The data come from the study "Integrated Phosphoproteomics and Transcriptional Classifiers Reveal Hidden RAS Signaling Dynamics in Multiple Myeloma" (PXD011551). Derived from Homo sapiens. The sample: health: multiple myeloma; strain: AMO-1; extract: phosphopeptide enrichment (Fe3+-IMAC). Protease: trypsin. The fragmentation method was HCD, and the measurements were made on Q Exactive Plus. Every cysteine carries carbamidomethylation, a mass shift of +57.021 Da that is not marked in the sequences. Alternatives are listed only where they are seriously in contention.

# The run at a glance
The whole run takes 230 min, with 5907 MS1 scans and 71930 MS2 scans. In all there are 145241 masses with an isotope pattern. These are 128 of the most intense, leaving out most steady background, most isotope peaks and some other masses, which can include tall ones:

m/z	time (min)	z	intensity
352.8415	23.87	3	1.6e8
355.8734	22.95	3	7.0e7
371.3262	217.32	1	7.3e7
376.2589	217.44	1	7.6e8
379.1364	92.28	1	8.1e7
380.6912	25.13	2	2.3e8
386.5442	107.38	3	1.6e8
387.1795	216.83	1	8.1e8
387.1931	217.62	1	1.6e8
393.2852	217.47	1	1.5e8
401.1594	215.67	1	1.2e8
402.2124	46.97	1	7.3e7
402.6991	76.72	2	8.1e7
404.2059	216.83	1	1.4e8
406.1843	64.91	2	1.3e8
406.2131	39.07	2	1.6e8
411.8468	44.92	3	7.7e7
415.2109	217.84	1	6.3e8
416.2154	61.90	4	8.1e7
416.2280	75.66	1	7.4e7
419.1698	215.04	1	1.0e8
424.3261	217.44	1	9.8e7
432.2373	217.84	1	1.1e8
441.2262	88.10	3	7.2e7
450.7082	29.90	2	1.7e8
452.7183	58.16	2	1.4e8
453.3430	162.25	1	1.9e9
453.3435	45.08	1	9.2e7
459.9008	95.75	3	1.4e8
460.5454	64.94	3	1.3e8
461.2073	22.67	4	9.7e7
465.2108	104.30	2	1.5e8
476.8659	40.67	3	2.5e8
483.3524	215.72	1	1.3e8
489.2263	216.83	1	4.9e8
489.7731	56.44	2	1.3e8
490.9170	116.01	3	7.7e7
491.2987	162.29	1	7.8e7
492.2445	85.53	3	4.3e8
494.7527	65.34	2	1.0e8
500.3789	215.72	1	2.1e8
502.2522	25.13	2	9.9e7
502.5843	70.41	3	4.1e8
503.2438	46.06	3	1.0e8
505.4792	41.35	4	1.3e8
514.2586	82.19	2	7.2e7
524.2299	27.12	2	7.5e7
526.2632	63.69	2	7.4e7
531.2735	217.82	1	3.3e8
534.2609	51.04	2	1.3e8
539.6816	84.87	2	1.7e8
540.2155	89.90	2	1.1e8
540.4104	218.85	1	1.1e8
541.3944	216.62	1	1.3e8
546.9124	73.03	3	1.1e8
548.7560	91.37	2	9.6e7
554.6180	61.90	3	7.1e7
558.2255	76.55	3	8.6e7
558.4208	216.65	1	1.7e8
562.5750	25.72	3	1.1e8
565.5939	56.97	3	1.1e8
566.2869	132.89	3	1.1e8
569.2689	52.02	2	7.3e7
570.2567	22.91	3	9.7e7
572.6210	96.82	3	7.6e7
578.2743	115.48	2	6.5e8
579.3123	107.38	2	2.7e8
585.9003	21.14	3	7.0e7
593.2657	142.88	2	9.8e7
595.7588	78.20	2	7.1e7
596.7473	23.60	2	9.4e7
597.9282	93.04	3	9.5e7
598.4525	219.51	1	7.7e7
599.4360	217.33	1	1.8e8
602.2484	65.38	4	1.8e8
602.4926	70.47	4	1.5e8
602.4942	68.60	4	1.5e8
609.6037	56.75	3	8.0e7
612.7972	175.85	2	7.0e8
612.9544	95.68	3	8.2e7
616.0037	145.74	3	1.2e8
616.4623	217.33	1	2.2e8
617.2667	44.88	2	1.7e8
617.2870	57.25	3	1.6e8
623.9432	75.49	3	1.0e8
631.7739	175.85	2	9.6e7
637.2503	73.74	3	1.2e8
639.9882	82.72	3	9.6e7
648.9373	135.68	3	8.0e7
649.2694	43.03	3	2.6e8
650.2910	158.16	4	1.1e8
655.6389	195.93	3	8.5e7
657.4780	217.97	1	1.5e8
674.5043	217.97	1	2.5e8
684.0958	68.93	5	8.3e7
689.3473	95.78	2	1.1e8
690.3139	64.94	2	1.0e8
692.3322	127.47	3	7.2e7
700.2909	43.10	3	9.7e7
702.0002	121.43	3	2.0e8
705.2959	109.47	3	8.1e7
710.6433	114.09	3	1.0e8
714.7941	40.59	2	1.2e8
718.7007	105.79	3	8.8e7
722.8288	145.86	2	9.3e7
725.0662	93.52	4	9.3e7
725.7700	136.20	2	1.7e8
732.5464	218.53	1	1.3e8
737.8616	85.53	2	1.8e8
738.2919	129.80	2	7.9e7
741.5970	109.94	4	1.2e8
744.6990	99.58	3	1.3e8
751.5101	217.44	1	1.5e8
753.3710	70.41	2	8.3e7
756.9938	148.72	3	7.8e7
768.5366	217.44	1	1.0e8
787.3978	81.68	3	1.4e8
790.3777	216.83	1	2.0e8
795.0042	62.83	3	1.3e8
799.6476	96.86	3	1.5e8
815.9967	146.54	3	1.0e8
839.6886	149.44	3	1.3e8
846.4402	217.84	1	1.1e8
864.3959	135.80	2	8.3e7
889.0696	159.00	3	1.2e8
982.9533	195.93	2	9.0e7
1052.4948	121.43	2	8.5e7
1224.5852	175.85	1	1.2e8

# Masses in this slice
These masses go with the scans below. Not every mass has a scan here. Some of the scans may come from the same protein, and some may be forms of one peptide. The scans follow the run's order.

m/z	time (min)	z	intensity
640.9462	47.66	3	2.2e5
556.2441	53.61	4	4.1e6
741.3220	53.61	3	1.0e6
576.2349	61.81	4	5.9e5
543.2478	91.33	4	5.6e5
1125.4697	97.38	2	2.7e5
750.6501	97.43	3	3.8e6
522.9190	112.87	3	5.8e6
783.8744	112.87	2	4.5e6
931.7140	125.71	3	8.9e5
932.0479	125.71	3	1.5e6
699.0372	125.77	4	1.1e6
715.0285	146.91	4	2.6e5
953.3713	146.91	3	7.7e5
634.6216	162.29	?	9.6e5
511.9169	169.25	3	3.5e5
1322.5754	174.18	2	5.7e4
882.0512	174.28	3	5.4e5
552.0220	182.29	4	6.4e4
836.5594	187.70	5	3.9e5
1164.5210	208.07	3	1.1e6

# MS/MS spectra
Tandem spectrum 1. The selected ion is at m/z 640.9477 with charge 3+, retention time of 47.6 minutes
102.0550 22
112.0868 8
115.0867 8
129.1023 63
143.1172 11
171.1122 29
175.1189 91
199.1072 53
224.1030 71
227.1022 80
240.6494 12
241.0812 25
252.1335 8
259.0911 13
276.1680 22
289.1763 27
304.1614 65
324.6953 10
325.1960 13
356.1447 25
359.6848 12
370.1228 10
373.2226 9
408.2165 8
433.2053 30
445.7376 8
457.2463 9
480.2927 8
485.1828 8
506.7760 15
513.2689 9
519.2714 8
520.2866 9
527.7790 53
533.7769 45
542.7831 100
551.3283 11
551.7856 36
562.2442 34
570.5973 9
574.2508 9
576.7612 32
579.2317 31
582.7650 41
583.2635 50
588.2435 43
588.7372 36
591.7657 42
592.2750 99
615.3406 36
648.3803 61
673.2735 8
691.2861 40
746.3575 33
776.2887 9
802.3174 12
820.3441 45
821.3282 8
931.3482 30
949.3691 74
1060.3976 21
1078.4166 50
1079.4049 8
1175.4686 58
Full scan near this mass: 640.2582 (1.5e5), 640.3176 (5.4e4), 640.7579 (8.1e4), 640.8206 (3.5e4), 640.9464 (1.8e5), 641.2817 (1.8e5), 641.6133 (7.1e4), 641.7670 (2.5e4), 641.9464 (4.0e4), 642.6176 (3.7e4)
Fragment annotation:
175.1189,y(1)
304.1614,y(2)
433.2053,y(3)
562.2442,y(4)
691.2861,y(5)
820.3441,y(6)
949.3691,y(7)
1078.4166,y(8)
1175.4686,y(9)
588.2435,y(9)++
129.1023,b(2)++
746.3575,b(7)
673.2735,y(5)-H2O
802.3174,y(6)-H2O
931.3482,y(7)-H2O
1060.3976,y(8)-H2O
579.2317,y(9)-H2O++
480.2927,b(5)-H3PO4
240.6494,b(5)-H3PO4++
289.1763,b(6)-H3PO4++
648.3803,b(7)-H3PO4
324.6953,b(7)-H3PO4++
373.2226,b(8)-H3PO4++
199.1072,int PE-CO
227.1022,int PE
241.0812,int EE-H2O
252.1335,int GPP
259.0911,int EE
356.1447,int PEE
102.0550,imm. E
112.0868,imm. R-NH3
ID: KKS[+79.9663]GPPAPEEEEEEER - very high, 99%

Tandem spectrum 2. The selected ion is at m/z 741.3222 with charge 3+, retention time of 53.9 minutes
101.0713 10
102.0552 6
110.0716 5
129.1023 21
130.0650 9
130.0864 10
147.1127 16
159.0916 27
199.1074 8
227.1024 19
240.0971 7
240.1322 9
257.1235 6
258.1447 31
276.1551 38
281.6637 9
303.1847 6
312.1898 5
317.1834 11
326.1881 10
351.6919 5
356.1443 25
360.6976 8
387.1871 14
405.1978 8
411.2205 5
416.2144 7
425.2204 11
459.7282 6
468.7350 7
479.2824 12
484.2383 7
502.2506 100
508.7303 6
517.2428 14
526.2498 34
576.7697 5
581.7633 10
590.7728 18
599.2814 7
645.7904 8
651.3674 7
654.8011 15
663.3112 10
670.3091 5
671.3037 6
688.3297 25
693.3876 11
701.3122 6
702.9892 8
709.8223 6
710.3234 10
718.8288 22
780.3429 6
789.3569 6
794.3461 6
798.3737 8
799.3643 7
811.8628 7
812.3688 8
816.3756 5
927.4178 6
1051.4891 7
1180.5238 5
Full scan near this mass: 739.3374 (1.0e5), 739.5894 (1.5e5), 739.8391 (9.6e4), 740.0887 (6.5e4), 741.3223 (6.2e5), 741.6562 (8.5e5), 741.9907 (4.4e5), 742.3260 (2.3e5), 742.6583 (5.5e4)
Fragment annotation:
147.1127,y(1)
276.1551,y(2)
405.1978,y(3)
502.2506,y(4)
688.3297,y(5)
479.2824,b(4)
651.3674,b(6)
326.1881,b(6)++
129.1023,y(1)-H2O
130.0864,y(1)-NH3
258.1447,y(2)-H2O
387.1871,y(3)-H2O
484.2383,y(4)-H2O
671.3037,y(5)-NH3
798.3737,y(6)-H2O
799.3643,y(6)-NH3
927.4178,y(7)-NH3
281.6637,b(5)-H2O++
317.1834,b(6)-H2O++
360.6976,b(7)-H3PO4++
425.2204,b(8)-H3PO4++
468.7350,b(9)-H3PO4++
1051.4891,b(10)-H3PO4
526.2498,b(10)-H3PO4++
1180.5238,b(11)-H3PO4
590.7728,b(11)-H3PO4++
654.8011,b(12)-H3PO4++
718.8288,b(13)-H3PO4++
811.8628,b(14)-H3PO4++
199.1074,int PE-CO
227.1024,int PE
257.1235,int QQ
356.1443,int PEE
101.0713,imm. Q
102.0552,imm. E
110.0716,imm. H
159.0916,imm. W
812.3688,b(14)-H3PO4++ 13C
ID: KRGHTAS[+79.9663]ESDEQQWPEEK - moderate, 75%; or KRGHT[+79.9663]ASESDEQQWPEEK - very low, 25%
Same sequence; the site is what is uncertain.

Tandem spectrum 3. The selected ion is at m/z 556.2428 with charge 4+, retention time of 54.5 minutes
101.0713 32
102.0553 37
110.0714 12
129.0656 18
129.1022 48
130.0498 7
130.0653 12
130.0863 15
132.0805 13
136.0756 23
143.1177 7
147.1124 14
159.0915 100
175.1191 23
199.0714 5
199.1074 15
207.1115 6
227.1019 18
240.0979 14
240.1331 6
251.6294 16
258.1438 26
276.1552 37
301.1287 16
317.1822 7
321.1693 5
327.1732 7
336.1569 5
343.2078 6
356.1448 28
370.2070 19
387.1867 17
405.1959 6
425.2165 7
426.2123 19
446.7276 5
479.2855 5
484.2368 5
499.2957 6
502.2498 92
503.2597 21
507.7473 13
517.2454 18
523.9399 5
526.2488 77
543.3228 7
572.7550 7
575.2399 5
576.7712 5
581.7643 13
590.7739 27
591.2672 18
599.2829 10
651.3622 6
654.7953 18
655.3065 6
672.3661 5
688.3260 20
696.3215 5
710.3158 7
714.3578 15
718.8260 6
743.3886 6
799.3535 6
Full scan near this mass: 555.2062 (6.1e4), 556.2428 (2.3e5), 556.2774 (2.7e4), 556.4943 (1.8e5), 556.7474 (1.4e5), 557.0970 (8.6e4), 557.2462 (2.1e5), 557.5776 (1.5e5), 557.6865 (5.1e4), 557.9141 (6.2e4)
Fragment annotation:
147.1124,y(1)
276.1552,y(2)
405.1959,y(3)
502.2498,y(4)
251.6294,y(4)++
688.3260,y(5)
479.2855,b(4)
575.2399,b(10)++
129.1022,y(1)-H2O
130.0863,y(1)-NH3
258.1438,y(2)-H2O
387.1867,y(3)-H2O
484.2368,y(4)-H2O
336.1569,y(5)-NH3++
799.3535,y(6)-NH3
317.1822,b(6)-H3PO4++
425.2165,b(8)-H3PO4++
526.2488,b(10)-H3PO4++
590.7739,b(11)-H3PO4++
654.7953,b(12)-H3PO4++
718.8260,b(13)-H3PO4++
199.1074,int PE-CO
227.1019,int PE
356.1448,int PEE
101.0713,imm. Q
102.0553,imm. E
110.0714,imm. H
159.0915,imm. W
ID: KRGHT[+79.9663]ASESDEQQWPEEK - low, 50%; or KRGHTAS[+79.9663]ESDEQQWPEEK - low, 40%; or KRGHTASES[+79.9663]DEQQWPEEK - very low, 5%
Same sequence; the site is what is uncertain.

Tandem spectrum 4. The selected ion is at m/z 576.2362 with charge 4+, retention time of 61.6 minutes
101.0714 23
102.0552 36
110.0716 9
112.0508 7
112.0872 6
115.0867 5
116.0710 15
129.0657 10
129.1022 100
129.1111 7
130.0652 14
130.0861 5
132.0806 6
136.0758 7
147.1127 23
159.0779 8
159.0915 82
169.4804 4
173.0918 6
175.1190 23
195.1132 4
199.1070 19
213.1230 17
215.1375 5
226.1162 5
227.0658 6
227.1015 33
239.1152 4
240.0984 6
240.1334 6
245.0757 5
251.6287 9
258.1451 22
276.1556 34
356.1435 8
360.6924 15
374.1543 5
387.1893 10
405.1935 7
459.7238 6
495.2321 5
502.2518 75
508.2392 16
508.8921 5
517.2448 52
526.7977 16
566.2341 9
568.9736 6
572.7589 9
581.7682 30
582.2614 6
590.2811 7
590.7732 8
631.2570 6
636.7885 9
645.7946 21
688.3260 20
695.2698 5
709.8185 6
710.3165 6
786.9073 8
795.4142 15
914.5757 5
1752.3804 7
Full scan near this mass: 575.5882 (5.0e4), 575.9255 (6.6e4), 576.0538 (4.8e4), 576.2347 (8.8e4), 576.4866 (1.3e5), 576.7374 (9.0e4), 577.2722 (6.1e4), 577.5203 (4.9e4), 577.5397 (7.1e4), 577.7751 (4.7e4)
Fragment annotation:
147.1127,y(1)
276.1556,y(2)
405.1935,y(3)
502.2518,y(4)
251.6287,y(4)++
688.3260,y(5)
129.1022,y(1)-H2O
130.0861,y(1)-NH3
258.1451,y(2)-H2O
387.1893,y(3)-H2O
360.6924,b(7)-H3PO4++
566.2341,b(10)-H3PO4++
356.1435,int PEE
101.0714,imm. Q
102.0552,imm. E
110.0716,imm. H
112.0872,imm. R-NH3
159.0915,imm. W
ID: KRGHTAS[+79.9663]ES[+79.9663]DEQQWPEEK - low, 60%; or KRGHT[+79.9663]ASES[+79.9663]DEQQWPEEK - very low, 20%; or KRGHT[+79.9663]AS[+79.9663]ESDEQQWPEEK - very low, 10%
Same sequence; the site is what is uncertain.

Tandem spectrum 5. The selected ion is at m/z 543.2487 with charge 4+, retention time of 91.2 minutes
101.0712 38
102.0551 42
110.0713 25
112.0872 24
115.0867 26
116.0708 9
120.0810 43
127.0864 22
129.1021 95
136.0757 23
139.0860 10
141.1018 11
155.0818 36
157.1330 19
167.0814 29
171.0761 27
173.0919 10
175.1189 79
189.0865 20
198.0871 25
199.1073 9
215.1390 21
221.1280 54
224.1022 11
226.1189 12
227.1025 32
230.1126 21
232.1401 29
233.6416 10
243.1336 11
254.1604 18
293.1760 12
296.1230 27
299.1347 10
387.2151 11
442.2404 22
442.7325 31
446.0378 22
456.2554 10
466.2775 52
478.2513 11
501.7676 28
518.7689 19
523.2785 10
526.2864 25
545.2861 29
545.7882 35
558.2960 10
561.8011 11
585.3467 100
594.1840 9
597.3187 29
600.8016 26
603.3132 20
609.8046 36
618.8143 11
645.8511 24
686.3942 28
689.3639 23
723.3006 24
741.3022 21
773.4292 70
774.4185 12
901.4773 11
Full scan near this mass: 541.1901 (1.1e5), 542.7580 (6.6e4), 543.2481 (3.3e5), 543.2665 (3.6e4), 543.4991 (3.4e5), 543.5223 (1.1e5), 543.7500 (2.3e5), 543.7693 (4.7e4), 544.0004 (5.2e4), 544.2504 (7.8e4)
Fragment annotation:
175.1189,y(1)
232.1401,y(2)
585.3467,y(5)
293.1760,y(5)++
686.3942,y(6)
773.4292,y(7)
387.2151,y(7)++
901.4773,y(8)
501.7676,y(9)++
545.2861,y(10)++
609.8046,y(11)++
594.1840,b(5)
442.2404,y(8)-H2O++
442.7325,y(8)-NH3++
600.8016,y(11)-H2O++
741.3022,b(8)-H3PO4
173.0919,a(2)
101.0712,imm. Q
102.0551,imm. E
112.0872,imm. R-NH3
545.7882,y(10)++ 13C
ID: AES[+79.9663]PESSAIESTQSTPQKGR - moderate, 75%; or AESPESS[+79.9663]AIESTQSTPQKGR - very low, 10%; or AESPES[+79.9663]SAIESTQSTPQKGR - very low, 10%
Same sequence; the site is what is uncertain.

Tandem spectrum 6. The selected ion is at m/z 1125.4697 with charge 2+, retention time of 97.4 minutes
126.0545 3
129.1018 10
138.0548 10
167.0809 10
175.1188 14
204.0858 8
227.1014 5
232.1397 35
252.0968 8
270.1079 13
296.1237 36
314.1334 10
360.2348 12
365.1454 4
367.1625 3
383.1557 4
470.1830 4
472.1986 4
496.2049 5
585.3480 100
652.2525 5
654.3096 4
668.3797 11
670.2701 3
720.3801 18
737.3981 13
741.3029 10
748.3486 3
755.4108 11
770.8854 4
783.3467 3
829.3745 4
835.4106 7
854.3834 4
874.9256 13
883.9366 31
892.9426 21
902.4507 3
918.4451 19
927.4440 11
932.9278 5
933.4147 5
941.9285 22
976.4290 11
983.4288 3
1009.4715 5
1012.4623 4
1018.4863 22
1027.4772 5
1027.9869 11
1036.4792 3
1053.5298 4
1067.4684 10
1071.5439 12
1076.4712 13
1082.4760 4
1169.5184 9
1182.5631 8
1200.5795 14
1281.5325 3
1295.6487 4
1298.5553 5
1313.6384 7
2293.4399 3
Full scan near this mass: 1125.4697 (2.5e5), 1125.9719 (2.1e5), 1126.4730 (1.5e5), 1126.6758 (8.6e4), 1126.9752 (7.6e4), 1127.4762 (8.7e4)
Fragment annotation:
175.1188,y(1)
232.1397,y(2)
360.2348,y(3)
585.3480,y(5)
1169.5184,y(10)
1298.5553,y(11)
941.9285,y(17)++
668.3797,y(6)-H3PO4
748.3486,y(6)-H2O
755.4108,y(7)-H3PO4
1071.5439,y(10)-H3PO4
1281.5325,y(11)-NH3
892.9426,y(17)-H3PO4++
932.9278,y(17)-H2O++
933.4147,y(17)-NH3++
976.4290,y(18)-H3PO4++
270.1079,b(3)-H3PO4
367.1625,b(4)-H3PO4
496.2049,b(5)-H3PO4
670.2701,b(7)-H3PO4
741.3029,b(8)-H3PO4
854.3834,b(9)-H3PO4
983.4288,b(10)-H3PO4
1076.4712,precursor-H3PO4++
227.1014,int PE
296.1237,int PES-H2O
314.1334,int PES
ID: AES[+79.9663]PESSAIESTQST[+79.9663]PQKGR - high, 95%

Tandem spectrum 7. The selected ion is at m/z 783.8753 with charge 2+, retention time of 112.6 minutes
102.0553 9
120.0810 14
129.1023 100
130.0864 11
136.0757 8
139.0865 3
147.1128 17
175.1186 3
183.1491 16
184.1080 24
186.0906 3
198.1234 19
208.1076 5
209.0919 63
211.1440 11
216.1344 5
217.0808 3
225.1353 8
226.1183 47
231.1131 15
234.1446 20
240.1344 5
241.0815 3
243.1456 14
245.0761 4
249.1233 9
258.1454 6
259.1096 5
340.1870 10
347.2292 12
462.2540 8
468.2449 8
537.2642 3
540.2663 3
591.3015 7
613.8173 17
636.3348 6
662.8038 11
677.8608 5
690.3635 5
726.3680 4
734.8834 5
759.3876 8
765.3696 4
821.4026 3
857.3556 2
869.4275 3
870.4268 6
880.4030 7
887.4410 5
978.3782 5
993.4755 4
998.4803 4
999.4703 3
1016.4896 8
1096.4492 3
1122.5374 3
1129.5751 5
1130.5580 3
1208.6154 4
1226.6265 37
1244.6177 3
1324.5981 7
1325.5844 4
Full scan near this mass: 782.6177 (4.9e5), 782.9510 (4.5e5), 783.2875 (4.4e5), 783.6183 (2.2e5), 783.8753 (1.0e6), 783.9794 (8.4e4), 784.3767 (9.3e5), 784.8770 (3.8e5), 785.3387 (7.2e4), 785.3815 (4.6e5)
Fragment annotation:
147.1128,y(1)
234.1446,y(2)
347.2292,y(3)
462.2540,y(4)
591.3015,y(5)
690.3635,y(6)
857.3556,y(7)
1324.5981,y(11)
662.8038,y(11)++
243.1456,b(2)
129.1023,y(1)-H2O
130.0864,y(1)-NH3
216.1344,y(2)-H2O
759.3876,y(7)-H3PO4
887.4410,y(8)-H3PO4
1016.4896,y(9)-H3PO4
1096.4492,y(9)-H2O
1129.5751,y(10)-H3PO4
1226.6265,y(11)-H3PO4
613.8173,y(11)-H3PO4++
677.8608,y(12)-H3PO4++
225.1353,b(2)-H2O
226.1183,b(2)-NH3
1122.5374,b(10)-H3PO4
734.8834,precursor-H3PO4++
340.1870,int PLE
468.2449,int PLEQ
102.0553,imm. E
ID: NKPLEQS[+79.9663]VEDLSK - very high, 99%

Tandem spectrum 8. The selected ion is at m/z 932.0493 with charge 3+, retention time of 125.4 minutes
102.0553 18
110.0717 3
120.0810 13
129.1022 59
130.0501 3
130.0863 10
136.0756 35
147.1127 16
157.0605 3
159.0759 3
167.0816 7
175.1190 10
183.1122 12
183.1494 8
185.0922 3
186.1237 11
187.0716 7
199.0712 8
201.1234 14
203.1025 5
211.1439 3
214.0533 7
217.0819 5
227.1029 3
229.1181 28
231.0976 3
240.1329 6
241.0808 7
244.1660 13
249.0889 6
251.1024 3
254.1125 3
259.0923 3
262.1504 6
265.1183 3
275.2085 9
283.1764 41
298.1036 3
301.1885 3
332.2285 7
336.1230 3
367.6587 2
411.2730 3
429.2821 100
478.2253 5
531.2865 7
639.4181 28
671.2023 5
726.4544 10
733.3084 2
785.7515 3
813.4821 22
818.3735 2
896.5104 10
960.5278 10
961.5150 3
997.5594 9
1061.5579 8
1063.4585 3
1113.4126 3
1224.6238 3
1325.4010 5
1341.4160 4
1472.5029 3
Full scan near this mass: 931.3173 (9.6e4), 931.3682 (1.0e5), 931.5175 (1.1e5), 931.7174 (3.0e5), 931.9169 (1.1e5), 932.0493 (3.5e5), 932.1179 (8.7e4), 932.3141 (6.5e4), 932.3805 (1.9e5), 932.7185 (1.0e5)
Fragment annotation:
147.1127,y(1)
275.2085,y(2)
332.2285,y(3)
429.2821,y(4)
639.4181,y(6)
726.4544,y(7)
813.4821,y(8)
1061.5579,y(10)
531.2865,y(10)++
1224.6238,y(11)
229.1181,b(2)
129.1022,y(1)-H2O
130.0863,y(1)-NH3
411.2730,y(4)-H2O
1113.4126,b(10)-H3PO4
201.1234,a(2)
167.0816,int SP-H2O
183.1494,int PL-CO
185.0922,int SP
186.1237,int GK
199.0712,int SE-H2O
211.1439,int PL
217.0819,int SE
249.0889,int TM[+15.9949]
265.1183,int YT
283.1764,int PGK
336.1230,int TM[+15.9949]S
102.0553,imm. E
110.0717,imm. H
136.0756,imm. Y
ID: LDSS[+79.9663]EMDHSENEDYTM[+15.9949]SSPLPGKK picked at isotope +1 - very low, 35%; or LDSSEMDHS[+79.9663]ENEDYTM[+15.9949]SSPLPGKK picked at isotope +1 - very low, 30%; or LDS[+79.9663]SEMDHSENEDYTM[+15.9949]SSPLPGKK picked at isotope +1 - very low, 25%
Same sequence; the site is what is uncertain.

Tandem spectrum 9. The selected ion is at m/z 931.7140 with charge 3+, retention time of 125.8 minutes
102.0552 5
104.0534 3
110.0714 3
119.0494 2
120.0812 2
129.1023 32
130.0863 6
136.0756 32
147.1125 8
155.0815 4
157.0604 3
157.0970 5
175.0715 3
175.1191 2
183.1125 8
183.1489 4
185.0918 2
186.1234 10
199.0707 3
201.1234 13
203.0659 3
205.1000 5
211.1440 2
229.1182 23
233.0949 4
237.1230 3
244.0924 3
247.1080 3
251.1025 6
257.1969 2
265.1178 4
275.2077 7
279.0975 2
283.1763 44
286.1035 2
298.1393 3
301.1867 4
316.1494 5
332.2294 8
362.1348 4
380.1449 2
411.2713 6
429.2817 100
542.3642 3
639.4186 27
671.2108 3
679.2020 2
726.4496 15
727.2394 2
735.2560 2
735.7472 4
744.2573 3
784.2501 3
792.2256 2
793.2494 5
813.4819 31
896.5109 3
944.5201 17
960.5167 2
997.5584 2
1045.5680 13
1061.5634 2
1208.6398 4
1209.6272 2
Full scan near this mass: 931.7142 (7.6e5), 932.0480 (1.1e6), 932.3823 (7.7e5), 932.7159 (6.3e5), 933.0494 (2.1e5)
Fragment annotation:
147.1125,y(1)
275.2077,y(2)
332.2294,y(3)
429.2817,y(4)
542.3642,y(5)
639.4186,y(6)
726.4496,y(7)
813.4819,y(8)
944.5201,y(9)
1045.5680,y(10)
1208.6398,y(11)
229.1182,b(2)
316.1494,b(3)
671.2108,b(11)++
793.2494,b(13)++
129.1023,y(1)-H2O
130.0863,y(1)-NH3
257.1969,y(2)-H2O
411.2713,y(4)-H2O
298.1393,b(3)-H2O
744.2573,b(13)-H3PO4++
784.2501,b(13)-H2O++
201.1234,a(2)
155.0815,int PG
157.0604,int SS-H2O
157.0970,int SP-CO
175.0715,int SS
183.1489,int PL-CO
185.0918,int SP
186.1234,int GK
203.0659,int DS
205.1000,int TM-CO
211.1440,int PL
233.0949,int TM
237.1230,int YT-CO
244.0924,int EN
247.1080,int YT-H2O
251.1025,int DY-CO
265.1178,int YT
279.0975,int DY
283.1763,int PGK
362.1348,int DYT-H2O
380.1449,int DYT
102.0552,imm. E
104.0534,imm. M
110.0714,imm. H
136.0756,imm. Y
ID: LDSSEM[+15.9949]DHS[+79.9663]ENEDYTMSSPLPGKK - low, 60%; or LDSS[+79.9663]EM[+15.9949]DHSENEDYTMSSPLPGKK - very low, 35%; or LDS[+79.9663]SEM[+15.9949]DHSENEDYTMSSPLPGKK - very low, 5%
Same sequence; the site is what is uncertain.

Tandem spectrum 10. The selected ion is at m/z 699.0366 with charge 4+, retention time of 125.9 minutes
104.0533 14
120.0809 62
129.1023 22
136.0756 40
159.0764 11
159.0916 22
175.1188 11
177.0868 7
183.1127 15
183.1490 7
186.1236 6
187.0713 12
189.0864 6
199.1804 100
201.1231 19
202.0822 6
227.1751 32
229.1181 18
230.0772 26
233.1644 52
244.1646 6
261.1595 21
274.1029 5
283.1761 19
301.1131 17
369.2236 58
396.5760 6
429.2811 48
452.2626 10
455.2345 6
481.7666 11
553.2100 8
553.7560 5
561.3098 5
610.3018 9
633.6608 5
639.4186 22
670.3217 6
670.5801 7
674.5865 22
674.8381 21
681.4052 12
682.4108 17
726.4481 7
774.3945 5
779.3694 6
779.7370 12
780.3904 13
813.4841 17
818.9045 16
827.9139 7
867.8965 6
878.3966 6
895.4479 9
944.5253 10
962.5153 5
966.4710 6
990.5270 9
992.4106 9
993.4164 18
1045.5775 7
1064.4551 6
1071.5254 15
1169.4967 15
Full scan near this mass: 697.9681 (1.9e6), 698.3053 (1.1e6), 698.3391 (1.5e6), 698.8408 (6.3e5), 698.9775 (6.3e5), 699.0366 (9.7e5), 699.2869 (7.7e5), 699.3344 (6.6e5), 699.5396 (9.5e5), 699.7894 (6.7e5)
Fragment annotation:
429.2811,y(4)
639.4186,y(6)
726.4481,y(7)
813.4841,y(8)
944.5253,y(9)
1045.5775,y(10)
229.1181,b(2)
129.1023,y(1)-H2O
201.1231,a(2)
104.0533,imm. M
136.0756,imm. Y
ID: LDSSEM[+15.9949]DHSENEDY[+79.9663]TMSSPLPGKK - very low, 30%; or LDSS[+79.9663]EM[+15.9949]DHSENEDYTMSSPLPGKK - very low, 20%; or LDSSEM[+15.9949]DHS[+79.9663]ENEDYTMSSPLPGKK - very low, 20%; or LDS[+79.9663]SEM[+15.9949]DHSENEDYTMSSPLPGKK - very low, 20%; or something unlisted - very low, 10%
Same sequence; the site is what is uncertain.

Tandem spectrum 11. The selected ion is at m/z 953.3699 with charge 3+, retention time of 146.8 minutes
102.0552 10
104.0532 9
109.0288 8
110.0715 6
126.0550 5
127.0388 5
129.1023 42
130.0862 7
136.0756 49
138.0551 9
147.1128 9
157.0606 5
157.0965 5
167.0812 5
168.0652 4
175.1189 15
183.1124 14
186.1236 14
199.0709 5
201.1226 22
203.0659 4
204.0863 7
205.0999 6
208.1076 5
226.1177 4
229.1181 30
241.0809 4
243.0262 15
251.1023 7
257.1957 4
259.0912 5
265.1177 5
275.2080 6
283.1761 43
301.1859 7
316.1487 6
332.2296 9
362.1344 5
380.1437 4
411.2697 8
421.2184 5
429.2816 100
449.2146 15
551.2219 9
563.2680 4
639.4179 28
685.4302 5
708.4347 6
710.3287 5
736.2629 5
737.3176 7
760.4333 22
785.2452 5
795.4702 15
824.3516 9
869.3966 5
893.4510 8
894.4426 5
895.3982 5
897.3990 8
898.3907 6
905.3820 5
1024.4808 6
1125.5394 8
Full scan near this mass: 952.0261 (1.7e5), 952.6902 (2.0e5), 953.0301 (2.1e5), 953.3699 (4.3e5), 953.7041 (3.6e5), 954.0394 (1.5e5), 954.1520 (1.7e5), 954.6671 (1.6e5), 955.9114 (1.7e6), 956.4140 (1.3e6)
Fragment annotation:
147.1128,y(1)
275.2080,y(2)
332.2296,y(3)
429.2816,y(4)
639.4179,y(6)
893.4510,y(8)
1024.4808,y(9)
1125.5394,y(10)
563.2680,y(10)++
229.1181,b(2)
316.1487,b(3)
785.2452,b(13)++
129.1023,y(1)-H2O
130.0862,y(1)-NH3
257.1957,y(2)-H2O
411.2697,y(4)-H2O
708.4347,y(7)-H3PO4
795.4702,y(8)-H3PO4
736.2629,b(13)-H3PO4++
201.1226,a(2)
186.1236,int GK
203.0659,int DS
265.1177,int YT
283.1761,int PGK
362.1344,int DYT-H2O
380.1437,int DYT
102.0552,imm. E
104.0532,imm. M
110.0715,imm. H
136.0756,imm. Y
ID: LDSSEMDHS[+79.9663]ENEDYTMSS[+79.9663]PLPGKK picked at isotope +1 - low, 45%; or LDSS[+79.9663]EMDHSENEDYTMSS[+79.9663]PLPGKK picked at isotope +1 - very low, 25%; or LDSSEMDHS[+79.9663]EN[+0.9840]EDYTMSS[+79.9663]PLPGKK - very low, 10%; or LDSSEMDHSENEDY[+79.9663]TMSS[+79.9663]PLPGKK picked at isotope +1 - very low, 10%

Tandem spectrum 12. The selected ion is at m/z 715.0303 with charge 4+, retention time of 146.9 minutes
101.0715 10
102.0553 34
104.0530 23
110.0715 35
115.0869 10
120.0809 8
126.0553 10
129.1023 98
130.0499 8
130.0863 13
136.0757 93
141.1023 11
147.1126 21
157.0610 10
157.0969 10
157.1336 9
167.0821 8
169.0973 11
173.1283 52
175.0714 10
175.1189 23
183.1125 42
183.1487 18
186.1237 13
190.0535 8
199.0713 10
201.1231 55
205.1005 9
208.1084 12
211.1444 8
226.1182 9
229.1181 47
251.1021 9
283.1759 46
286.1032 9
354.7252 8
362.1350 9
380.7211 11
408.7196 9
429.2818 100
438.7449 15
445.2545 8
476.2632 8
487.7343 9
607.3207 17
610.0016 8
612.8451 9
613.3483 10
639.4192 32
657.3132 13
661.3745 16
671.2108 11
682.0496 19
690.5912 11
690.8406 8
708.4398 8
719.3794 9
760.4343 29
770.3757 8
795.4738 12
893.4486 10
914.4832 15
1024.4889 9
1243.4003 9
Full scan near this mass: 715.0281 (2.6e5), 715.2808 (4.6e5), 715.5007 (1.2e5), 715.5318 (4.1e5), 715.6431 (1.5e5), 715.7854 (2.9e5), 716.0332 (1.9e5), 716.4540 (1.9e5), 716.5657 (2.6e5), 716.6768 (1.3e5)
Fragment annotation:
147.1126,y(1)
429.2818,y(4)
639.4192,y(6)
893.4486,y(8)
1024.4889,y(9)
229.1181,b(2)
129.1023,y(1)-H2O
130.0863,y(1)-NH3
708.4398,y(7)-H3PO4
354.7252,y(7)-H3PO4++
795.4738,y(8)-H3PO4
201.1231,a(2)
283.1759,int PGK
102.0553,imm. E
104.0530,imm. M
110.0715,imm. H
136.0757,imm. Y
ID: LDSSEMDHSENEDY[+79.9663]TMSS[+79.9663]PLPGKK - very low, 20%; or LDSSEMDHSENEDYT[+79.9663]MSS[+79.9663]PLPGKK - very low, 20%; or LDSSEMDHS[+79.9663]ENEDYTMSS[+79.9663]PLPGKK - very low, 20%; or LDSS[+79.9663]EMDHSENEDYTMSS[+79.9663]PLPGKK - very low, 15%; or something unlisted - very low, 25%
Same sequence; the site is what is uncertain.

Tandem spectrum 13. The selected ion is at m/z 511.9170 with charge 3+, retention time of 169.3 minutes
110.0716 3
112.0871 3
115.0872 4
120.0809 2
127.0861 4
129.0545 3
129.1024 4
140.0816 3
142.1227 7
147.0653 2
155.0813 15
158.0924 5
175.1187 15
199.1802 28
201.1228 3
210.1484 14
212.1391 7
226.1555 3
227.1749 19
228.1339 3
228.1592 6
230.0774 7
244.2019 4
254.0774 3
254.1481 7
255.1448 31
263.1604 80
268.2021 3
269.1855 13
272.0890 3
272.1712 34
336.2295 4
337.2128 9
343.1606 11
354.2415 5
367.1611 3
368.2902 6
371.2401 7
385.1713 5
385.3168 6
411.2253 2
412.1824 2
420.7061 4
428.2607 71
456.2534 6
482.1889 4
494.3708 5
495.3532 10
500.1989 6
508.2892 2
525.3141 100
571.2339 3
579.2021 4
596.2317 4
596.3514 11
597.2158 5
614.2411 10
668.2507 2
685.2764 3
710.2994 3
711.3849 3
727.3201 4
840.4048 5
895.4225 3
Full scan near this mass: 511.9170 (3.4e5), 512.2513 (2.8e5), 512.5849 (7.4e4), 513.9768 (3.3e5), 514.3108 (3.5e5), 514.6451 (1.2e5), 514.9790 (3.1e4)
Fragment annotation:
175.1187,y(1)
272.1712,y(2)
371.2401,y(3)
428.2607,y(4)
525.3141,y(5)
263.1604,y(5)++
596.3514,y(6)
711.3849,y(7)
227.1749,b(2)
158.0924,y(1)-NH3
255.1448,y(2)-NH3
508.2892,y(5)-NH3
840.4048,b(8)-H3PO4
199.1802,a(2)
127.0861,int PG-CO
155.0813,int PG
228.1339,int LN
230.0774,int ND
254.1481,int PGV
343.1606,int LND
112.0871,imm. R-NH3
ID: ILNDLS[+79.9663]SDAPGVPR - moderate, 70%; or ILNDLSS[+79.9663]DAPGVPR - very low, 25%
Same sequence; the site is what is uncertain.

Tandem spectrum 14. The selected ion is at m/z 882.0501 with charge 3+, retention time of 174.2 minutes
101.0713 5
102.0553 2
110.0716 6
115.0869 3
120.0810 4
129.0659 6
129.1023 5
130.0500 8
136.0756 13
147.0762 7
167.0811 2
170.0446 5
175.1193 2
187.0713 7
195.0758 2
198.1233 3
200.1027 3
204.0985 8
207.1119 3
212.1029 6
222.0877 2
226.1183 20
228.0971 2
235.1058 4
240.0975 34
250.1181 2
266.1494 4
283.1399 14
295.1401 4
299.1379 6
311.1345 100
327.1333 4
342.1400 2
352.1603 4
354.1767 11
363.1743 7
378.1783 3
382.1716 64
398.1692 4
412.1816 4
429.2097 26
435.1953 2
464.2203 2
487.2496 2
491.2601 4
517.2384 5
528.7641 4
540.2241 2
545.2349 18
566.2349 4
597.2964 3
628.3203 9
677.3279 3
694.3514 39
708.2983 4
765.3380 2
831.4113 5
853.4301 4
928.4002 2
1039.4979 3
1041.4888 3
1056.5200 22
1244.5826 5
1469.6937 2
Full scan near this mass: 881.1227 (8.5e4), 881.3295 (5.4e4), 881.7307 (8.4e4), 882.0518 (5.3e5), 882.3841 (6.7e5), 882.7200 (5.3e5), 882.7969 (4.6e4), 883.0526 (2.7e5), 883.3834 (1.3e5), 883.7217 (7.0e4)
Fragment annotation:
147.0762,y(1)
204.0985,y(2)
429.2097,y(4)
597.2964,y(6)
694.3514,y(7)
831.4113,y(8)
1056.5200,y(10)
528.7641,y(10)++
1244.5826,y(12)
1469.6937,y(14)
240.0975,b(2)
311.1345,b(3)
382.1716,b(4)
545.2349,b(5)
708.2983,b(6)
129.0659,y(1)-H2O
130.0500,y(1)-NH3
187.0713,y(2)-NH3
412.1816,y(4)-NH3
677.3279,y(7)-NH3
1039.4979,y(10)-NH3
222.0877,b(2)-H2O
212.1029,a(2)
283.1399,a(3)
354.1767,a(4)
517.2384,a(5)
198.1233,int PQ-CO
200.1027,int QA
207.1119,int AY-CO
226.1183,int PQ
235.1058,int AY
266.1494,int PPA
299.1379,int YY-CO
327.1333,int YY
363.1743,int PQH
398.1692,int AYY
491.2601,int PPAPQ
628.3203,int PQHPPA
101.0713,imm. Q
110.0716,imm. H
136.0756,imm. Y
ID: [-17.0265]-QQAAYYAQTS[+79.9663]PQGMPQHPPAPQGQ - high, 85%; or [-17.0265]-QQAAYYAQT[+79.9663]SPQGMPQHPPAPQGQ - very low, 10%
Same sequence; the site is what is uncertain.

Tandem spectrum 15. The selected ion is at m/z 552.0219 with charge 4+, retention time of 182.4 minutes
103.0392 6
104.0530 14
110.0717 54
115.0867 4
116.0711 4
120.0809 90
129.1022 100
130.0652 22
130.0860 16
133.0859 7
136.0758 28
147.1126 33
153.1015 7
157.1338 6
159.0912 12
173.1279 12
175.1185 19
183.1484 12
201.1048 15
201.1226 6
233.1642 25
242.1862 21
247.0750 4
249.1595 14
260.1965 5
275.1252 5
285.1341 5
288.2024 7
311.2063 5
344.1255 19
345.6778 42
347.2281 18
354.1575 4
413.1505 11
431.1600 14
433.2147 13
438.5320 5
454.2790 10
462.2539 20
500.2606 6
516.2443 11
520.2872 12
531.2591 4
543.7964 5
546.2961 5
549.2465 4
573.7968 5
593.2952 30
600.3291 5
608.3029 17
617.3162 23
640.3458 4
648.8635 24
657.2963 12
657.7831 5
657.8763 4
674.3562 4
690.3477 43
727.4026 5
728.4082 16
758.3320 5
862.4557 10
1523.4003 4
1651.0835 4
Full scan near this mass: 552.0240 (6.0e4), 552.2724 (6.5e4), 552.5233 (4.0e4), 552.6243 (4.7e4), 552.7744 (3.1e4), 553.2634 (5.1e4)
Fragment annotation:
147.1126,y(1)
260.1965,y(2)
347.2281,y(3)
462.2539,y(4)
593.2952,y(5)
690.3477,y(6)
345.6778,y(6)++
242.1862,b(2)
549.2465,b(8)++
129.1022,y(1)-H2O
130.0860,y(1)-NH3
311.2063,b(3)-H3PO4
862.4557,b(7)-H3PO4
500.2606,b(8)-H3PO4++
573.7968,b(9)-H3PO4++
617.3162,b(10)-H3PO4++
657.2963,b(10)-H2O++
657.7831,b(10)-NH3++
173.1279,int SL-CO
201.1226,int SL
247.0750,int MD
275.1252,int HH
285.1341,int HF
344.1255,int PMD
431.1600,int PMDS
104.0530,imm. M
110.0717,imm. H
120.0809,imm. F
159.0912,imm. W
ID: LKS[+79.9663]EVWHHFSLAPMDSLK - very high, 99%

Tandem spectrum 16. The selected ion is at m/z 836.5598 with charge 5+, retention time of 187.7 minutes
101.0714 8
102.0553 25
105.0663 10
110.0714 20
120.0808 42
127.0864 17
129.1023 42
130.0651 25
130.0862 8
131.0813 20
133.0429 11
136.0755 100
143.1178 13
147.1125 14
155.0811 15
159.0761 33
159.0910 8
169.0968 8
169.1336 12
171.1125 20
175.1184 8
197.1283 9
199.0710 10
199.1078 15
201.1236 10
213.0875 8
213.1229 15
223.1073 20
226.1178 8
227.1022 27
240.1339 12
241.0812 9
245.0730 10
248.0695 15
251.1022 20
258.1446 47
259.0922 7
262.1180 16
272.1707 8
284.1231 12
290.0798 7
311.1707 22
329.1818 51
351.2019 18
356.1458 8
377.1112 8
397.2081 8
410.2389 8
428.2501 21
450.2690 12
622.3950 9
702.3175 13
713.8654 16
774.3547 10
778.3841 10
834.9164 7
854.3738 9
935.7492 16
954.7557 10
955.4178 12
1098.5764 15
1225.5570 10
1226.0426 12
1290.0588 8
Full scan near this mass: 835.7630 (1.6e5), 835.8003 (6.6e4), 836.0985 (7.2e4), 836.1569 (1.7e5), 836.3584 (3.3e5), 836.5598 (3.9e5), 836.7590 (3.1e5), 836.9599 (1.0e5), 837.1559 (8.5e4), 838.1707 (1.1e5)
Fragment annotation:
147.1125,y(1)
351.2019,y(3)
450.2690,y(4)
1098.5764,y(9)
713.8654,y(12)++
778.3841,y(13)++
159.0761,b(2)
258.1446,b(3)
329.1818,b(4)
428.2501,b(5)
129.1023,y(1)-H2O
130.0862,y(1)-NH3
1225.5570,y(21)-H3PO4++
240.1339,b(3)-H2O
311.1707,b(4)-H2O
410.2389,b(5)-H2O
131.0813,a(2)
127.0864,int GP-CO
143.1178,int AV-CO
155.0811,int GP
171.1125,int AV
199.1078,int PE-CO
213.0875,int DP
223.1073,int YS-CO
227.1022,int PE
241.0812,int EE-H2O
248.0695,int SC
251.1022,int YS
259.0922,int EE
284.1231,int EGP
290.0798,int CE
356.1458,int PEE
377.1112,int SCE
102.0553,imm. E
110.0714,imm. H
120.0808,imm. F
133.0429,imm. C(cam)
136.0755,imm. Y
159.0910,imm. W
ID: SAVAVYSYSCEGPEEES[+79.9663]EDDSHLEGRDPDIWHVGFK picked at isotope +2 - low, 50%; or SAVAVYSYSCEGPEEESEDDS[+79.9663]HLEGRDPDIWHVGFK picked at isotope +2 - very low, 25%; or SAVAVYSYS[+79.9663]CEGPEEESEDDSHLEGRDPDIWHVGFK picked at isotope +2 - very low, 5%; or SAVAVYS[+79.9663]YSCEGPEEESEDDSHLEGRDPDIWHVGFK picked at isotope +2 - very low, 5%; or something unlisted - very low, 15%
Same sequence; the site is what is uncertain.

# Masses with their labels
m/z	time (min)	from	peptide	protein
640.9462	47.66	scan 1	KKS[+79.9663]GPPAPEEEEEEER	PDS5B
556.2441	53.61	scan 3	KRGHT[+79.9663]ASESDEQQWPEEK (site uncertain)	PDS5B
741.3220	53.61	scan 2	KRGHTAS[+79.9663]ESDEQQWPEEK (site uncertain)	PDS5B
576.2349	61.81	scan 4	KRGHTAS[+79.9663]ES[+79.9663]DEQQWPEEK (site uncertain)	PDS5B
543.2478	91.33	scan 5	AES[+79.9663]PESSAIESTQSTPQKGR (site uncertain)	PDS5B
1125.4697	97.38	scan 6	AES[+79.9663]PESSAIESTQST[+79.9663]PQKGR	PDS5B
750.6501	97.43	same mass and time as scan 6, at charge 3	AES[+79.9663]PESSAIESTQST[+79.9663]PQKGR	PDS5B
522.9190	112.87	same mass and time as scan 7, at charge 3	NKPLEQS[+79.9663]VEDLSK	FMNL1
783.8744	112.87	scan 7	NKPLEQS[+79.9663]VEDLSK	FMNL1
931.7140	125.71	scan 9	LDSSEM[+15.9949]DHS[+79.9663]ENEDYTMSSPLPGKK (site uncertain)	PDS5B
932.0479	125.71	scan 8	LDSS[+79.9663]EMDHSENEDYTM[+15.9949]SSPLPGKK picked at isotope +1 (site uncertain)	PDS5B
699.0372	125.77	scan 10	LDSSEM[+15.9949]DHSENEDY[+79.9663]TMSSPLPGKK (site uncertain)	PDS5B
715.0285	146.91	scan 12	LDSSEMDHSENEDY[+79.9663]TMSS[+79.9663]PLPGKK (only a guess)	PDS5B, if the peptide is right
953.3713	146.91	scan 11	LDSSEMDHS[+79.9663]ENEDYTMSS[+79.9663]PLPGKK picked at isotope +1 (modification uncertain)	PDS5B
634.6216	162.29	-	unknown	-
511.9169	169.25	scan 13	ILNDLS[+79.9663]SDAPGVPR (site uncertain)	CREB1
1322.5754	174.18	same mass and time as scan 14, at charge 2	[-17.0265]-QQAAYYAQTS[+79.9663]PQGMPQHPPAPQGQ (site uncertain)	FUBP1
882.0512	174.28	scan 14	[-17.0265]-QQAAYYAQTS[+79.9663]PQGMPQHPPAPQGQ (site uncertain)	FUBP1
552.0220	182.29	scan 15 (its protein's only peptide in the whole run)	LKS[+79.9663]EVWHHFSLAPMDSLK	ZBED4 (rests on one peptide)
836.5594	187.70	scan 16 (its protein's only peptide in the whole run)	SAVAVYSYSCEGPEEES[+79.9663]EDDSHLEGRDPDIWHVGFK picked at isotope +2 (site uncertain)	FTO (rests on one peptide)
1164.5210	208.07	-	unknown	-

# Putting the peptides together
- Scans 1, 2, 3, 4, 5, 6, 8, 9, 10 and 11: 4 peptides of Sister chromatid cohesion protein PDS5 homolog B (PDS5B, Q9NTI5). These scans cover residues 1174-1197, 1251-1268, 1317-1332 and 1356-1375 of its 1447 residues. Scan 12 may belong here too.